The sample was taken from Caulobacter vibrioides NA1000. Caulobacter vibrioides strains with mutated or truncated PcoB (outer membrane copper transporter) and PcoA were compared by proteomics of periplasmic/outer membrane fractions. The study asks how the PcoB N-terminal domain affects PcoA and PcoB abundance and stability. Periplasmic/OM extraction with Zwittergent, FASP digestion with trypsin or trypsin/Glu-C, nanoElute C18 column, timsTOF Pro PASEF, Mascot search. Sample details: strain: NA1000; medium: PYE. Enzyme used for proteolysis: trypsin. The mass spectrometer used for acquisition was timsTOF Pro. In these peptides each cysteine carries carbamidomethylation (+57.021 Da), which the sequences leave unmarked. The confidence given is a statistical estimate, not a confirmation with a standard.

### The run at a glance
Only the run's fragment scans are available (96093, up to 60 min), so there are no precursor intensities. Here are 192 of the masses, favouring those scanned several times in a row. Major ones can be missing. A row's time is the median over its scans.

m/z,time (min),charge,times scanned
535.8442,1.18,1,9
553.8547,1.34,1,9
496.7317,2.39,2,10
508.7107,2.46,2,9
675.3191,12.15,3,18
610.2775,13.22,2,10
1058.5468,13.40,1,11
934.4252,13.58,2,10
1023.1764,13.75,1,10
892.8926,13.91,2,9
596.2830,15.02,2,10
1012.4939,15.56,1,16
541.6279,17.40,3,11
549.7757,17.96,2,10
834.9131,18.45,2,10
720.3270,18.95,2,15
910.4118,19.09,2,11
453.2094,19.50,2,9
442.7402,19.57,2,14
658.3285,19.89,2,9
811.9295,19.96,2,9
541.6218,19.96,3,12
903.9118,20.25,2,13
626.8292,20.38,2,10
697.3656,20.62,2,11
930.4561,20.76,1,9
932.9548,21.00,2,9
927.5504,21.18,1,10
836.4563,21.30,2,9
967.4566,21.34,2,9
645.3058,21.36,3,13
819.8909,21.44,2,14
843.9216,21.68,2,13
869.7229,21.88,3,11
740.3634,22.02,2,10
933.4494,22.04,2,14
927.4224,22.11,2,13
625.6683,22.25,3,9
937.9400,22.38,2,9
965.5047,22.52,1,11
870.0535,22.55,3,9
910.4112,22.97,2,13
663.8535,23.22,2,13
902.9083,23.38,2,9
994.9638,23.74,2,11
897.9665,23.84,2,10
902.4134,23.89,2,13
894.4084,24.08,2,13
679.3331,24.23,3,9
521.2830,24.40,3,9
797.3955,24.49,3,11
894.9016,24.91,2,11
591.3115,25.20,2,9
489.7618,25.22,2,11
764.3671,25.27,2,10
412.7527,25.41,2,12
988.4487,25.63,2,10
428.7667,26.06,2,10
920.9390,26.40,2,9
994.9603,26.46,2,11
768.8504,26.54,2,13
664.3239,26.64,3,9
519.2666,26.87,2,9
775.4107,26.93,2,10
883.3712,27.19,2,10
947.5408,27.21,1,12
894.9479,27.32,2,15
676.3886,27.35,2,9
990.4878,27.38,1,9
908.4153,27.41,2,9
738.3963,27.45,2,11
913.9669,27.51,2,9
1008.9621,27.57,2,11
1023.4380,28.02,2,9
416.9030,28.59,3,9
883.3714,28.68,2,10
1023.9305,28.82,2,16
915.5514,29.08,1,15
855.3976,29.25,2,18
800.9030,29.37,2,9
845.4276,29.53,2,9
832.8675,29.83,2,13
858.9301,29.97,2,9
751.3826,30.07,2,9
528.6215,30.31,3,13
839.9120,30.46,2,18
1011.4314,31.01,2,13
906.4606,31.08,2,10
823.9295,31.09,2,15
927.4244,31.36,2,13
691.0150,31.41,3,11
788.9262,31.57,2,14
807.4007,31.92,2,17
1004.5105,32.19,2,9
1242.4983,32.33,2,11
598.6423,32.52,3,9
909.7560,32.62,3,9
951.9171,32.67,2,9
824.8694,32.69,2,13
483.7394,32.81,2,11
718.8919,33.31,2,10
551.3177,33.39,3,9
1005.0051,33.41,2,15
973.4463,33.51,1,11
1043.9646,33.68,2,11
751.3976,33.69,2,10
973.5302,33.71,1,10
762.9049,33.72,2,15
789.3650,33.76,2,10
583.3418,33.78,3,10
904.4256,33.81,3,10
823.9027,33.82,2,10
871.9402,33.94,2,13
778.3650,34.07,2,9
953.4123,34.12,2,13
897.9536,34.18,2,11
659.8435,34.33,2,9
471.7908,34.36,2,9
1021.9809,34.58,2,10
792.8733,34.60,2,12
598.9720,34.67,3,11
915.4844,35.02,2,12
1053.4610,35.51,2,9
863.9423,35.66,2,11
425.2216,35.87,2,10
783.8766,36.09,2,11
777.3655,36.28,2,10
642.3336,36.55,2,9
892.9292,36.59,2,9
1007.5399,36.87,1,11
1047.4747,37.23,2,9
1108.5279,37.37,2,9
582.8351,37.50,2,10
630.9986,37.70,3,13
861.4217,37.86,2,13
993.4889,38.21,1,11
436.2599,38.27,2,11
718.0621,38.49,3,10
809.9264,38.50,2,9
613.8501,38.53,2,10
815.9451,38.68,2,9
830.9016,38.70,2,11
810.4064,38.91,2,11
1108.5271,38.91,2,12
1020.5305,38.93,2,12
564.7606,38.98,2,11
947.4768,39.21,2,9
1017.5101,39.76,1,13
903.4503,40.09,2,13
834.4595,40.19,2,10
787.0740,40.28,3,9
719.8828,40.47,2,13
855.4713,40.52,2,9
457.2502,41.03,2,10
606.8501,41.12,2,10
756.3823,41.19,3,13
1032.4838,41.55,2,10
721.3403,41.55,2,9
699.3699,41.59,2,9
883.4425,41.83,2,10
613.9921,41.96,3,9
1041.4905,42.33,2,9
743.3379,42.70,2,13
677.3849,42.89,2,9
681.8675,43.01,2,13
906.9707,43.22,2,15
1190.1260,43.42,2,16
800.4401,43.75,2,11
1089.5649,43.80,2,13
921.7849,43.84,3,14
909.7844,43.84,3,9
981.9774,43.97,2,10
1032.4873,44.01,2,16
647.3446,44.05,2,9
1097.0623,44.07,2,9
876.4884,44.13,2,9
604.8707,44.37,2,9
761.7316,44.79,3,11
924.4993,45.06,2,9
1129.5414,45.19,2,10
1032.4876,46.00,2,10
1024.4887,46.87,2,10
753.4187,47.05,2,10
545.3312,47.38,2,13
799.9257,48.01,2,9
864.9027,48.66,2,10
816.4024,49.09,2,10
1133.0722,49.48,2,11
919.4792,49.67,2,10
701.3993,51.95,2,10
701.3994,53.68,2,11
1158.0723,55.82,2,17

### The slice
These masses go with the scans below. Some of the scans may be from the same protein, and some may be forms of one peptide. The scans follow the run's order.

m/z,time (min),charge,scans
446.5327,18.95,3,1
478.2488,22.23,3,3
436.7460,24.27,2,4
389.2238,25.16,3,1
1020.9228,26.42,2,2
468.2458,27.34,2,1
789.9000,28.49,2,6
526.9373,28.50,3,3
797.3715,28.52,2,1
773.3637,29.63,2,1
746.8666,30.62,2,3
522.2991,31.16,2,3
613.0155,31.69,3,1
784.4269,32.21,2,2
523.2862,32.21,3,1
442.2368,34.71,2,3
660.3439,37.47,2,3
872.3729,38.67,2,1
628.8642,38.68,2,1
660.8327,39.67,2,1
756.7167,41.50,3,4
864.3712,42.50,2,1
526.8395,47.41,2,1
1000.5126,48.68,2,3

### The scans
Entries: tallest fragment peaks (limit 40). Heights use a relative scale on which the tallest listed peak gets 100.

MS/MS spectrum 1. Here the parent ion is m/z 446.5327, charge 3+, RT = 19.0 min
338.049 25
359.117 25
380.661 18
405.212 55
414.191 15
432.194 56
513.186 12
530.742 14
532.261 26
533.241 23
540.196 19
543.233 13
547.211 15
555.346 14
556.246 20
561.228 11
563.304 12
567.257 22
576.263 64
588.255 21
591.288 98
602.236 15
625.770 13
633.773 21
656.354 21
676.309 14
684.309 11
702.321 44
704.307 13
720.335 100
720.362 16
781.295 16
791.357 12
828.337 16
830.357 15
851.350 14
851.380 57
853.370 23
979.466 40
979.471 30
Ions assigned: 405.21 (y3), 591.29 (y4), 720.34 (y5), 851.38 (y6), 979.47 (y7), 576.26 (y9++), 633.77 (y10++), 359.12 (b4), 702.32 (y5-H2O), 567.26 (y9-H2O++), 432.19 (int. GDKM)
Peptide matches:
* ADGDKMEWTER, very high, 99%

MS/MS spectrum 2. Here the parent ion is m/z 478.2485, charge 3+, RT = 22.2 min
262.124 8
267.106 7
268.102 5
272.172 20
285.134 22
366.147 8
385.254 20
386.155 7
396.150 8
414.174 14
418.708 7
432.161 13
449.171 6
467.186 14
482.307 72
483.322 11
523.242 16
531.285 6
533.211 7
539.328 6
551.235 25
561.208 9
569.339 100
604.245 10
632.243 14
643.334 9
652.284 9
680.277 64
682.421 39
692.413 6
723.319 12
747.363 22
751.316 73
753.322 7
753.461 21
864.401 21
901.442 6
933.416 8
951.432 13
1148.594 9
Ions assigned: 272.17 (y2), 385.25 (y3), 482.31 (y4), 569.34 (y5), 682.42 (y6), 753.46 (y7), 1148.59 (y10), 643.33 (y11++), 285.13 (b2), 414.17 (b3), 551.24 (b4), 680.28 (b5), 751.32 (b6), 864.40 (b7), 951.43 (b8), 933.42 (b8-H2O), 523.24 (a4), 652.28 (a5), 723.32 (a6), 267.11 (int. HE), 396.15 (int. EHE), 467.19 (int. EHEA), 533.21 (int. HEHE)
Peptide matches:
* FHEHEALSPLPR, very high, 99%

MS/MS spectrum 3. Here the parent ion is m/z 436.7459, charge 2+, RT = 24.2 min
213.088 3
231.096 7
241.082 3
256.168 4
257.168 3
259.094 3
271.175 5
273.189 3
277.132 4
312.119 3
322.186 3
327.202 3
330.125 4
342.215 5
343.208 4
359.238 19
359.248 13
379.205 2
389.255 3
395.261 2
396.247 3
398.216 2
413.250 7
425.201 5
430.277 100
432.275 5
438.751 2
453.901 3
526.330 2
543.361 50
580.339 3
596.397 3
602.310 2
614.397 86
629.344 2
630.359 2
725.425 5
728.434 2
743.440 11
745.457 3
Ions assigned: 359.24 (y3), 430.28 (y4), 543.36 (y5), 614.40 (y6), 743.44 (y7), 259.09 (b2), 330.13 (b3), 271.18 (y2-NH3), 342.22 (y3-NH3), 413.25 (y4-NH3), 526.33 (y5-NH3), 725.43 (y7-H2O), 241.08 (b2-H2O), 312.12 (b3-H2O), 425.20 (b4-H2O), 231.10 (a2), 327.20 (int. ALAA)
Peptide matches:
* EEALAAIR, very high, 99%

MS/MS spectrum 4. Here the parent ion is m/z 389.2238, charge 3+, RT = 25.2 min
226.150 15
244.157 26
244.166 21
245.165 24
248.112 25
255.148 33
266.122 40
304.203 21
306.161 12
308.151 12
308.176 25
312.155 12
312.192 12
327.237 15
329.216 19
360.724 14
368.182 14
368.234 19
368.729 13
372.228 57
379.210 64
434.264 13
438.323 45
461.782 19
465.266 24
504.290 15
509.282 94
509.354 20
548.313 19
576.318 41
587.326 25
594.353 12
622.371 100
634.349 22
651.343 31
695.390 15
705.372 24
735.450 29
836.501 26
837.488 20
Ions assigned: 244.17 (y2), 372.23 (y4), 509.28 (y5), 255.15 (y5++), 622.37 (y6), 735.45 (y7), 368.23 (y7++), 836.50 (y8), 312.16 (b3-H2O), 379.21 (int. LHGA)
Peptide matches:
* TVETLLHGAPK, low, 50%
* TVETILHGAPK, low, 50%

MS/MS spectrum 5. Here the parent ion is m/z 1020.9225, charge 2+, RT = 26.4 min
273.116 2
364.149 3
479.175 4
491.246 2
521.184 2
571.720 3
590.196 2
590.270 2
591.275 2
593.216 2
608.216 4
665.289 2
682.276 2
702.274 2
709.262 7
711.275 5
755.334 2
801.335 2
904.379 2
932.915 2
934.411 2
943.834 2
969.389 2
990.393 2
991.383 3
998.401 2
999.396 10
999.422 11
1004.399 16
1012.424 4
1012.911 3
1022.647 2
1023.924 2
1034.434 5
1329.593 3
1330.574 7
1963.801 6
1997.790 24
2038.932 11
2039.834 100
Ions assigned: no assignments
Peptide matches: no peptide assigned
Several fragments fit a peptide of similar m/z: YAEDETPLDPDSDCPASR, 2+, precursor 1019.42. Ions: 364.15 (b3), 479.18 (b4), 590.27 (y5), 608.22 (b5), 1034.43 (b9)

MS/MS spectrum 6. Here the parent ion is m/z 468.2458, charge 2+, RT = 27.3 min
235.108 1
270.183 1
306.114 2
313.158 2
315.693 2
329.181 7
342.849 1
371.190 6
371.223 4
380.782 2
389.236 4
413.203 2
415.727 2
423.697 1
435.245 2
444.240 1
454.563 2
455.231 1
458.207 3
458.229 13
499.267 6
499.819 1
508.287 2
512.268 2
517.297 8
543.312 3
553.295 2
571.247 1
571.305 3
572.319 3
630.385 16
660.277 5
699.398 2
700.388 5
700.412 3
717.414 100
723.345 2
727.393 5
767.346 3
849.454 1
Ions assigned: 389.24 (y3), 517.30 (y4), 630.39 (y5), 315.69 (y5++), 717.41 (y6), 306.11 (b3), 371.22 (y3-H2O), 699.40 (y6-H2O), 700.39 (y6-NH3), 415.73 (y7-H2O++), 329.18 (int. SLQ), 371.19 (int. LQE)
Peptide matches:
* SMSLQELK, very high, 99%

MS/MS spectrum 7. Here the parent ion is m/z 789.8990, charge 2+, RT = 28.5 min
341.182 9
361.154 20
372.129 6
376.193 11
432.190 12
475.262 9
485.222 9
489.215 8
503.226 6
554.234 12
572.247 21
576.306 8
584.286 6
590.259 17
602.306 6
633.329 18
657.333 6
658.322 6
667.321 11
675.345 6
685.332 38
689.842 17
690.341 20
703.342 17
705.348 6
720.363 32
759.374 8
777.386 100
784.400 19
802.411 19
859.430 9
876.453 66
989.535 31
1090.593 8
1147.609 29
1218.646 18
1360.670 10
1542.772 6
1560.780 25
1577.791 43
Ions assigned: 376.19 (y3), 475.26 (y4), 576.31 (y5), 633.33 (y6), 720.36 (y7), 777.39 (y8), 876.45 (y9), 989.54 (y10), 1090.59 (y11), 1147.61 (y12), 1218.65 (y13), 689.84 (y14++), 361.15 (b3), 432.19 (b4), 489.22 (b5), 590.26 (b6), 703.34 (b7), 802.41 (b8), 859.43 (b9), 759.37 (y8-H2O), 1360.67 (y14-H2O), 572.25 (b6-H2O), 685.33 (b7-H2O), 784.40 (b8-H2O), 675.35 (a7), 690.34 (y14++ isotope)
Peptide matches:
* SLCAGTIVGSGTVSNR, very high, 99%

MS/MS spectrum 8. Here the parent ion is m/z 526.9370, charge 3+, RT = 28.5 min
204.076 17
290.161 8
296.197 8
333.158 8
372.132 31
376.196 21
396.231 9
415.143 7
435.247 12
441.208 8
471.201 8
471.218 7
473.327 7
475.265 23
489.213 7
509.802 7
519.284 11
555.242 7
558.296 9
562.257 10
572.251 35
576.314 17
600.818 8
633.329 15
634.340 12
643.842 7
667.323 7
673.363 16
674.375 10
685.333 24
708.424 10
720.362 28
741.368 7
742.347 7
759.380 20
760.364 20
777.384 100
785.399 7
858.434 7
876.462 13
The same neutral mass as scan 7, in a different charge state and at about the same time. Recurring here: scan 7's b5, y3, y4, y5, y6, y7, y8 and y9.
Ions assigned: 376.20 (y3), 475.27 (y4), 576.31 (y5), 633.33 (y6), 720.36 (y7), 777.38 (y8), 876.46 (y9), 489.21 (b5), 558.30 (y5-H2O), 759.38 (y8-H2O), 760.36 (y8-NH3), 858.43 (y9-H2O), 600.82 (y13-H2O++), 471.20 (b5-H2O), 572.25 (b6-H2O), 685.33 (b7-H2O), 333.16 (a3)
Peptide matches:
* SLCAGTIVGSGTVSNR, very high, 99%

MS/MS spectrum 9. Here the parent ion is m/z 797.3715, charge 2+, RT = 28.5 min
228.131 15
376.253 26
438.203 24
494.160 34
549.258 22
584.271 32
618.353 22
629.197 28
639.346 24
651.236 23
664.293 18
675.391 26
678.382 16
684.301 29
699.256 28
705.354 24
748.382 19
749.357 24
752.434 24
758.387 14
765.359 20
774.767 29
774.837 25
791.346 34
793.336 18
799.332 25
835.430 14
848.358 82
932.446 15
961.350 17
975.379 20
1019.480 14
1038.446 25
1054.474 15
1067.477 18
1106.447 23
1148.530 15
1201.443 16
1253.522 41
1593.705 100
Ions assigned: 791.35 (y7), 848.36 (y8), 1106.45 (y10), 1253.52 (y11), 228.13 (b2)
Peptide matches:
* VQLFEEGQDPSGCK, high, 90%

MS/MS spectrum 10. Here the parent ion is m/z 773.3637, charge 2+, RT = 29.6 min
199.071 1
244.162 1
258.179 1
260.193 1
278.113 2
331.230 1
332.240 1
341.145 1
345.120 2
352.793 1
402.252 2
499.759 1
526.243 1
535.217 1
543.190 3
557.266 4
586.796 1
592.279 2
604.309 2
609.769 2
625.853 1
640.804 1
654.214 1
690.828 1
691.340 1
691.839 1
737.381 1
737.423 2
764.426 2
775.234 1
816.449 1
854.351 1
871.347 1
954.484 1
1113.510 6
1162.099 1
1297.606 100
Ions assigned: 260.19 (y2), 331.23 (y3), 737.42 (y7), 1113.51 (y10), 557.27 (y10++), 1297.61 (y12), 592.28 (y11-NH3++), 640.80 (y12-NH3++), 690.83 (y13-H2O++), 345.12 (int. PSC)
Peptide matches:
* FTPSCSEYTAAALK, high, 90%

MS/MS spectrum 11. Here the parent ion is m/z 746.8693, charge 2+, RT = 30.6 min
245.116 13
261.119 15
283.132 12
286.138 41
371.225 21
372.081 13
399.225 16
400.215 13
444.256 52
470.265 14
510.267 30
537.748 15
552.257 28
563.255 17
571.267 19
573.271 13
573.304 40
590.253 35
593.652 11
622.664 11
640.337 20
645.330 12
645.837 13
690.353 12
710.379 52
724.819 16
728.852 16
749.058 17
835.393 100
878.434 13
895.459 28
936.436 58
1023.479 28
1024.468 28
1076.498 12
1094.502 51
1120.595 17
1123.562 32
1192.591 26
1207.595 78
Ions assigned: 444.26 (y4), 573.30 (y5), 835.39 (y7), 936.44 (y8), 1023.48 (y9), 1094.50 (y10), 1207.60 (y11), 286.14 (b3), 399.23 (b4), 470.27 (b5), 1076.50 (y10-H2O), 645.33 (y12-NH3++), 640.34 (b7-H2O), 645.84 (y12-NH3++ isotope)
Peptide matches:
* GEVIASTFDEPATR, very high, 99%

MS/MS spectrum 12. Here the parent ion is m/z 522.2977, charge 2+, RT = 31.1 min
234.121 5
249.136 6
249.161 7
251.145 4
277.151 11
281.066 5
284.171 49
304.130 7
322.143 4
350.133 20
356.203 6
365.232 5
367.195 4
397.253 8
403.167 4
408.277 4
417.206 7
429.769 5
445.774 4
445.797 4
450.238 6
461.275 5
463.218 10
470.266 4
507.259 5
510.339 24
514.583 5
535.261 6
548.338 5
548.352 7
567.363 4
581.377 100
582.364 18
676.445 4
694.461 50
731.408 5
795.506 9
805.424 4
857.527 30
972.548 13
Ions assigned: 284.17 (y2), 397.25 (y3), 510.34 (y4), 581.38 (y5), 694.46 (y6), 857.53 (y7), 972.55 (y8), 350.13 (b3), 463.22 (b4), 322.14 (a3), 461.28 (int. YIAL)
Peptide matches:
* ADYIALIHK, very high, 99%

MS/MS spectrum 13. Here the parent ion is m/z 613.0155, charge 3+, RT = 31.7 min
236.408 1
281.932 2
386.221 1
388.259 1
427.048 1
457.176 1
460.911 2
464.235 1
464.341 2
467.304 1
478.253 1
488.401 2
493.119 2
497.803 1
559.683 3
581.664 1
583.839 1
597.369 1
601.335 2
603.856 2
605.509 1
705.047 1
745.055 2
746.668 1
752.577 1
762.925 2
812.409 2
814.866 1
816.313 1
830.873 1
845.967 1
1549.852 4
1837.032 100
Ions assigned: 388.26 (y4), 597.37 (b5), 497.80 (b8++), 603.86 (b10++), 845.97 (b15++), 1549.85 (y14-H2O), 1837.03 (precursor)
Peptide matches:
* LRDVLQLRPDQDGALK, high, 90%

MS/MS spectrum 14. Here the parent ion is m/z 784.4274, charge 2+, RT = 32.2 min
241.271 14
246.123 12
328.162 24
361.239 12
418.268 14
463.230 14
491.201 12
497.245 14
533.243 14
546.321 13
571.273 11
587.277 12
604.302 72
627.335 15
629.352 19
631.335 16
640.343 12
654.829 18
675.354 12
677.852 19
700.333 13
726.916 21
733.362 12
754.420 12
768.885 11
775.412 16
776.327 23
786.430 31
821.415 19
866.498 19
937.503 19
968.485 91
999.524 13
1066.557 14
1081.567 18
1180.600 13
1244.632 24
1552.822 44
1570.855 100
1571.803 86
Ions assigned: 631.34 (y6), 999.52 (y9), 726.92 (y13++), 937.50 (b8), 1180.60 (b10), 654.83 (b12++), 775.41 (precursor-H2O++)
Peptide matches:
* DVLQLRPDQDGALK, high, 90%

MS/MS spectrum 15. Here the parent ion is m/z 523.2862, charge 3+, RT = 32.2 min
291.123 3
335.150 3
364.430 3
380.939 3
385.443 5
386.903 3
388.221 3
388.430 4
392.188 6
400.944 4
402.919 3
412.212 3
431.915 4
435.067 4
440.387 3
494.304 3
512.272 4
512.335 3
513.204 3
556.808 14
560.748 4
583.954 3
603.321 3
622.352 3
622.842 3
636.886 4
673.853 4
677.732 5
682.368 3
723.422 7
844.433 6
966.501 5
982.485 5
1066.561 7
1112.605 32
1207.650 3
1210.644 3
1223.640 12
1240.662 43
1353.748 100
Ions assigned: 1112.61 (y10), 556.81 (y10++), 1240.66 (y11), 1353.75 (y12), 982.49 (y9-NH3), 1223.64 (y11-NH3)
Peptide matches:
* DVLQLRPDQDGALK, low, 60%

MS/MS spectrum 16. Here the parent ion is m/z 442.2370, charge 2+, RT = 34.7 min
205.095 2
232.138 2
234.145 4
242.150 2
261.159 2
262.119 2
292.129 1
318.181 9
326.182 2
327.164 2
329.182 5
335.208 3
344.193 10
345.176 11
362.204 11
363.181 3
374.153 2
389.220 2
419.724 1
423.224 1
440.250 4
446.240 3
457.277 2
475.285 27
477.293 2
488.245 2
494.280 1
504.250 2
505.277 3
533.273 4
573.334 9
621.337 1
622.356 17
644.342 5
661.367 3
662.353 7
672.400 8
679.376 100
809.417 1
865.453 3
Ions assigned: 234.15 (y2), 362.20 (y3), 475.29 (y4), 622.36 (y5), 679.38 (y6), 205.10 (b2), 262.12 (b3), 344.19 (y3-H2O), 345.18 (y3-NH3), 457.28 (y4-H2O), 661.37 (y6-H2O), 662.35 (y6-NH3), 809.42 (y7-NH3), 242.15 (int. LQ), 261.16 (int. FL), 318.18 (int. GFL), 329.18 (int. LQS), 389.22 (int. FLQ), 446.24 (int. GFLQ)
Peptide matches:
* GFGFLQSK, very high, 99%

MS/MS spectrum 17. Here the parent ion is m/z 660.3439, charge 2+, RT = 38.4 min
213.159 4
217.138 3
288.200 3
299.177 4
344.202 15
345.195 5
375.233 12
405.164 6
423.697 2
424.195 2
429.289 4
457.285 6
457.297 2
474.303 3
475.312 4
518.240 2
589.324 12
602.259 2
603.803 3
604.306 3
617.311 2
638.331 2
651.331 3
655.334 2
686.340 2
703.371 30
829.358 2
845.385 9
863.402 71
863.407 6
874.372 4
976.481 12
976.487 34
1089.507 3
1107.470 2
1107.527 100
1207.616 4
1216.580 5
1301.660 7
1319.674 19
Ions assigned: 288.20 (y2), 375.23 (y3), 474.30 (y4), 589.32 (y5), 703.37 (y6), 863.40 (y7), 976.49 (y8), 1107.53 (y9), 603.80 (y10++), 213.16 (b2), 344.20 (b3), 457.29 (b4), 617.31 (b5), 686.34 (y6-NH3), 845.39 (y7-H2O), 423.70 (y7-NH3++), 1089.51 (y9-H2O), 829.36 (b7-NH3), 429.29 (a4), 651.33 (precursor-H2O++), 1319.67 (precursor), 405.16 (int. MLC), 604.31 (y10++ isotope)
Peptide matches:
* LVMLCNDVSLR, very high, 99%

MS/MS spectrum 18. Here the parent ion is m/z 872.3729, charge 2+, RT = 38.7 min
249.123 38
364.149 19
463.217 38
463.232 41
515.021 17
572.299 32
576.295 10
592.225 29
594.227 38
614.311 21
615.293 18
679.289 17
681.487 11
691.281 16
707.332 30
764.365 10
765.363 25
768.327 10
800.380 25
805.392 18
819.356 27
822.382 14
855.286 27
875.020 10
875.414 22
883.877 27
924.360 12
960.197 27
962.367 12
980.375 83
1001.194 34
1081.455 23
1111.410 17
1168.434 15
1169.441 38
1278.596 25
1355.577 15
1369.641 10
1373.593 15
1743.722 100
Ions assigned: 679.29 (y7), 980.38 (y10), 1111.41 (y11), 1168.43 (y12), 249.12 (b2), 364.15 (b3), 463.22 (b4), 576.30 (b5), 764.37 (b7), 962.37 (y10-H2O), 1743.72 (precursor)
Peptide matches:
* TFDVLGMGEDGM(+15.99)GEGGR, moderate, 75%
* TFDVLGMGEDGM(+15.99)GGGER, very low, 15%

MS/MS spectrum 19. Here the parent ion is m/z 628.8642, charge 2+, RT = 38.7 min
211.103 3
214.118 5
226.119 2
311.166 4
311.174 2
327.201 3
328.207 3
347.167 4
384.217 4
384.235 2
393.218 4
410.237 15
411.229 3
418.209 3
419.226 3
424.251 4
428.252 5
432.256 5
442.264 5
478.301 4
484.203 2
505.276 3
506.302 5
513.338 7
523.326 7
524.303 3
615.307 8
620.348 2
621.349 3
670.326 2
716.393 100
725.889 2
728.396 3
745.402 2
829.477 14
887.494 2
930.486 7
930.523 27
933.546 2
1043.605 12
Ions assigned: 716.39 (y6), 829.48 (y7), 930.52 (y8), 1043.61 (y9), 214.12 (b2), 327.20 (b3), 428.25 (b4), 410.24 (b4-H2O), 523.33 (b5-H2O), 524.30 (b5-NH3), 620.35 (precursor-NH3++), 442.26 (int. NITL)
Peptide matches:
* VNITLPETTLR, high, 90%

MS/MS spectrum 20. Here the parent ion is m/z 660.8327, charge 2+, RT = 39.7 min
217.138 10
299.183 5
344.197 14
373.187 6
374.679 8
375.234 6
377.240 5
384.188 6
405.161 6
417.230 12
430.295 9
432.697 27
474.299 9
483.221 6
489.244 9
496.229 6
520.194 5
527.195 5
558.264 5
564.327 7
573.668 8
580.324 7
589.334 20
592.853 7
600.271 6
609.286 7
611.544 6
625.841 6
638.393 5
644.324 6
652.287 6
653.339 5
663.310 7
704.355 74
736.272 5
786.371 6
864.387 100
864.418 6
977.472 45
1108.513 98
Relative to scan 17, the neutral mass is about 0.98 Da heavier. The peaks in common include scan 17's b3, y3, y4 and y5. Moved by the same mass: that scan's y6 to 704.36, y7 to 864.39, y8 to 977.47, y9 to 1108.51.
Ions assigned: 375.23 (y3), 474.30 (y4), 589.33 (y5), 704.36 (y6), 864.39 (y7), 432.70 (y7++), 977.47 (y8), 489.24 (y8++), 1108.51 (y9), 344.20 (b3), 405.16 (int. MLC)
Peptide matches:
* LVMLCN(+0.98)DVSLR, very high, 99%

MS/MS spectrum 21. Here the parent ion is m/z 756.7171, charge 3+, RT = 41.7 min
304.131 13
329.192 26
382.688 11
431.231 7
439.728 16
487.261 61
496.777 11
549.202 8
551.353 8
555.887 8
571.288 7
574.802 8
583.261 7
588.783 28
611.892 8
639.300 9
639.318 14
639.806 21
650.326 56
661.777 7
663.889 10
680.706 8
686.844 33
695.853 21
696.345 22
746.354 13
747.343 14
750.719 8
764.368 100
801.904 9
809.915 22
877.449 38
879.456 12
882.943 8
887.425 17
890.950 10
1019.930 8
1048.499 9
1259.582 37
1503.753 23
Ions assigned: no assignments
Peptide matches: no reliable match
Several fragments fit a peptide of similar m/z: VENALDKDYQTILNYGTPGR, 3+, precursor 756.38. Ions: 329.19 (y3), 487.26 (y5), 650.33 (y6), 764.37 (y7), 877.45 (y8), 1048.50 (b9)

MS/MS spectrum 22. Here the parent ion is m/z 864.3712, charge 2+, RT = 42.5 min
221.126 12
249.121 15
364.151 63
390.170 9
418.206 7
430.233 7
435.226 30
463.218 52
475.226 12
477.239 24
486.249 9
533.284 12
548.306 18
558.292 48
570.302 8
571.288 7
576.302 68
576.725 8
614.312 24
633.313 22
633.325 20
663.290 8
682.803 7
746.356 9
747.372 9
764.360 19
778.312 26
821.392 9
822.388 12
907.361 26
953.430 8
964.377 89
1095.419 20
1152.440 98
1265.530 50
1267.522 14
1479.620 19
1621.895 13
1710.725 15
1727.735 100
Ions assigned: 418.21 (y4), 475.23 (y5), 663.29 (y7), 778.31 (y8), 907.36 (y9), 964.38 (y10), 1095.42 (y11), 1152.44 (y12), 576.73 (y12++), 1265.53 (y13), 682.80 (y14++), 1479.62 (y15), 249.12 (b2), 364.15 (b3), 463.22 (b4), 576.30 (b5), 633.33 (b6), 764.36 (b7), 821.39 (b8), 558.29 (b5-H2O), 746.36 (b7-H2O), 221.13 (a2), 435.23 (a4), 548.31 (a5), 1727.74 (precursor)
Peptide matches:
* TFDVLGMGEDGMGGGER, moderate, 65%
* TFDVLGMGEDGMGEGGR, very low, 35%

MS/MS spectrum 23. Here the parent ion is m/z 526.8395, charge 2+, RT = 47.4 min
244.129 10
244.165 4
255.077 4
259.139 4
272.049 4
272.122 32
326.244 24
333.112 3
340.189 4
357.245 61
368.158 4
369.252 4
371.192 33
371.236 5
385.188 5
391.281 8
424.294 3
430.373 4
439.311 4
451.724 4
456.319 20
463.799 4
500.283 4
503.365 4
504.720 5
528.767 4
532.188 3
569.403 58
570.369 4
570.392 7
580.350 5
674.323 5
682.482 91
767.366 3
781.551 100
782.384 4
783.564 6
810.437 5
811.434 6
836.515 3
Ions assigned: 357.25 (y3), 456.32 (y4), 569.40 (y5), 682.48 (y6), 781.55 (y7), 391.28 (y7++), 272.12 (b3), 371.19 (b4), 244.13 (a3), 326.24 (int. VIL)
Peptide matches:
* DGVVILVPLK, very high, 99%

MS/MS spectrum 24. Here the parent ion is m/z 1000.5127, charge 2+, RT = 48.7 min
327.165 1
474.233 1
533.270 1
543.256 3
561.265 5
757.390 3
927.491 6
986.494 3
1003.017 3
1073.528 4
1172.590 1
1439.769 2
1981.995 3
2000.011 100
Ions assigned: 533.27 (y4), 986.49 (y9), 1073.53 (y10), 1172.59 (y11), 327.17 (b4), 474.23 (b5), 561.27 (b6), 757.39 (b8), 927.49 (b10), 543.26 (b6-H2O), 2000.01 (precursor)
Peptide matches:
* PASAFSPVAVSPDALGEAWK, high, 90%

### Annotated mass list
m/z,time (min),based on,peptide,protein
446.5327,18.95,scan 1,ADGDKMEWTER,Amelogenin/CpxP-related protein (A0A0H3J1T3)
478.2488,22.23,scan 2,FHEHEALSPLPR,Fumarylacetoacetase superfamily protein (A0A0H3CB03)
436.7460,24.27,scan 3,EEALAAIR,Fumarylacetoacetase superfamily protein (A0A0H3CB03)
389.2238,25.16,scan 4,TVETLLHGAPK (I or L uncertain),Fumarylacetoacetase superfamily protein (A0A0H3CB03)
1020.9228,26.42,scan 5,unknown,-
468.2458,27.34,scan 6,SMSLQELK,rho
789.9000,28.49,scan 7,SLCAGTIVGSGTVSNR,Fumarylacetoacetase superfamily protein (A0A0H3CB03)
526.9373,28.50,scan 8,SLCAGTIVGSGTVSNR,Fumarylacetoacetase superfamily protein (A0A0H3CB03)
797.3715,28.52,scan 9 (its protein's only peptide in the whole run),VQLFEEGQDPSGCK,Uncharacterized protein (A0A0H3C9X1) (rests on one peptide)
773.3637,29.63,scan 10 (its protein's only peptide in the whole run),FTPSCSEYTAAALK,CCNA_00495 (rests on one peptide)
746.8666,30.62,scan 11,GEVIASTFDEPATR,rho
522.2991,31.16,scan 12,ADYIALIHK,HicB-family RNA-binding protein (A0A0H3CB85)
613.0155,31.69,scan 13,LRDVLQLRPDQDGALK,Amelogenin/CpxP-related protein (A0A0H3J1T3)
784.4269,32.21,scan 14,DVLQLRPDQDGALK,Amelogenin/CpxP-related protein (A0A0H3J1T3)
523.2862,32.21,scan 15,DVLQLRPDQDGALK (uncertain),"Amelogenin/CpxP-related protein (A0A0H3J1T3), if the peptide is right"
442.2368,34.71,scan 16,GFGFLQSK,Fumarylacetoacetase superfamily protein (A0A0H3CB03)
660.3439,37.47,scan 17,LVMLCNDVSLR,Fumarylacetoacetase superfamily protein (A0A0H3CB03)
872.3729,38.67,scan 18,TFDVLGMGEDGM(+15.99)GEGGR (uncertain),-
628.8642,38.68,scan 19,VNITLPETTLR,HicB-family RNA-binding protein (A0A0H3CB85)
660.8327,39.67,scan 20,LVMLCN(+0.98)DVSLR,Fumarylacetoacetase superfamily protein (A0A0H3CB03)
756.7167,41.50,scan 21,unknown,-
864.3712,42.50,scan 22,TFDVLGMGEDGMGGGER (uncertain),"Amelogenin/CpxP-related protein (A0A0H3J1T3), if the peptide is right"
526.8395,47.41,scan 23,DGVVILVPLK,HicB-family RNA-binding protein (A0A0H3CB85)
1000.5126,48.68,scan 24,PASAFSPVAVSPDALGEAWK,Fumarylacetoacetase superfamily protein (A0A0H3CB03)

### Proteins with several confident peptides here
- Scans 1, 13 and 14: 3 peptides of Amelogenin/CpxP-related protein (CCNA_03997, A0A0H3J1T3). These scans cover residues 86-101 and 126-136 of its 220 residues. Scans 15 and 22 may belong here too.
- Scans 2, 3, 4, 7, 8, 16, 17, 20 and 24: 7 peptides of Fumarylacetoacetase superfamily protein (CCNA_02614, A0A0H3CB03). These scans cover residues 65-76, 155-173, 183-210, 252-267 and 292-302 of its 335 residues.
- Scans 6 and 11: 2 peptides of Transcription termination factor Rho (rho, A0A0H3CG88). These scans cover residues 59-66 and 284-297 of its 477 residues.
- Scans 12, 19 and 23: 3 peptides of HicB-family RNA-binding protein (CCNA_03289, A0A0H3CB85). These scans cover residues 2-10, 75-84 and 93-103 of its 131 residues.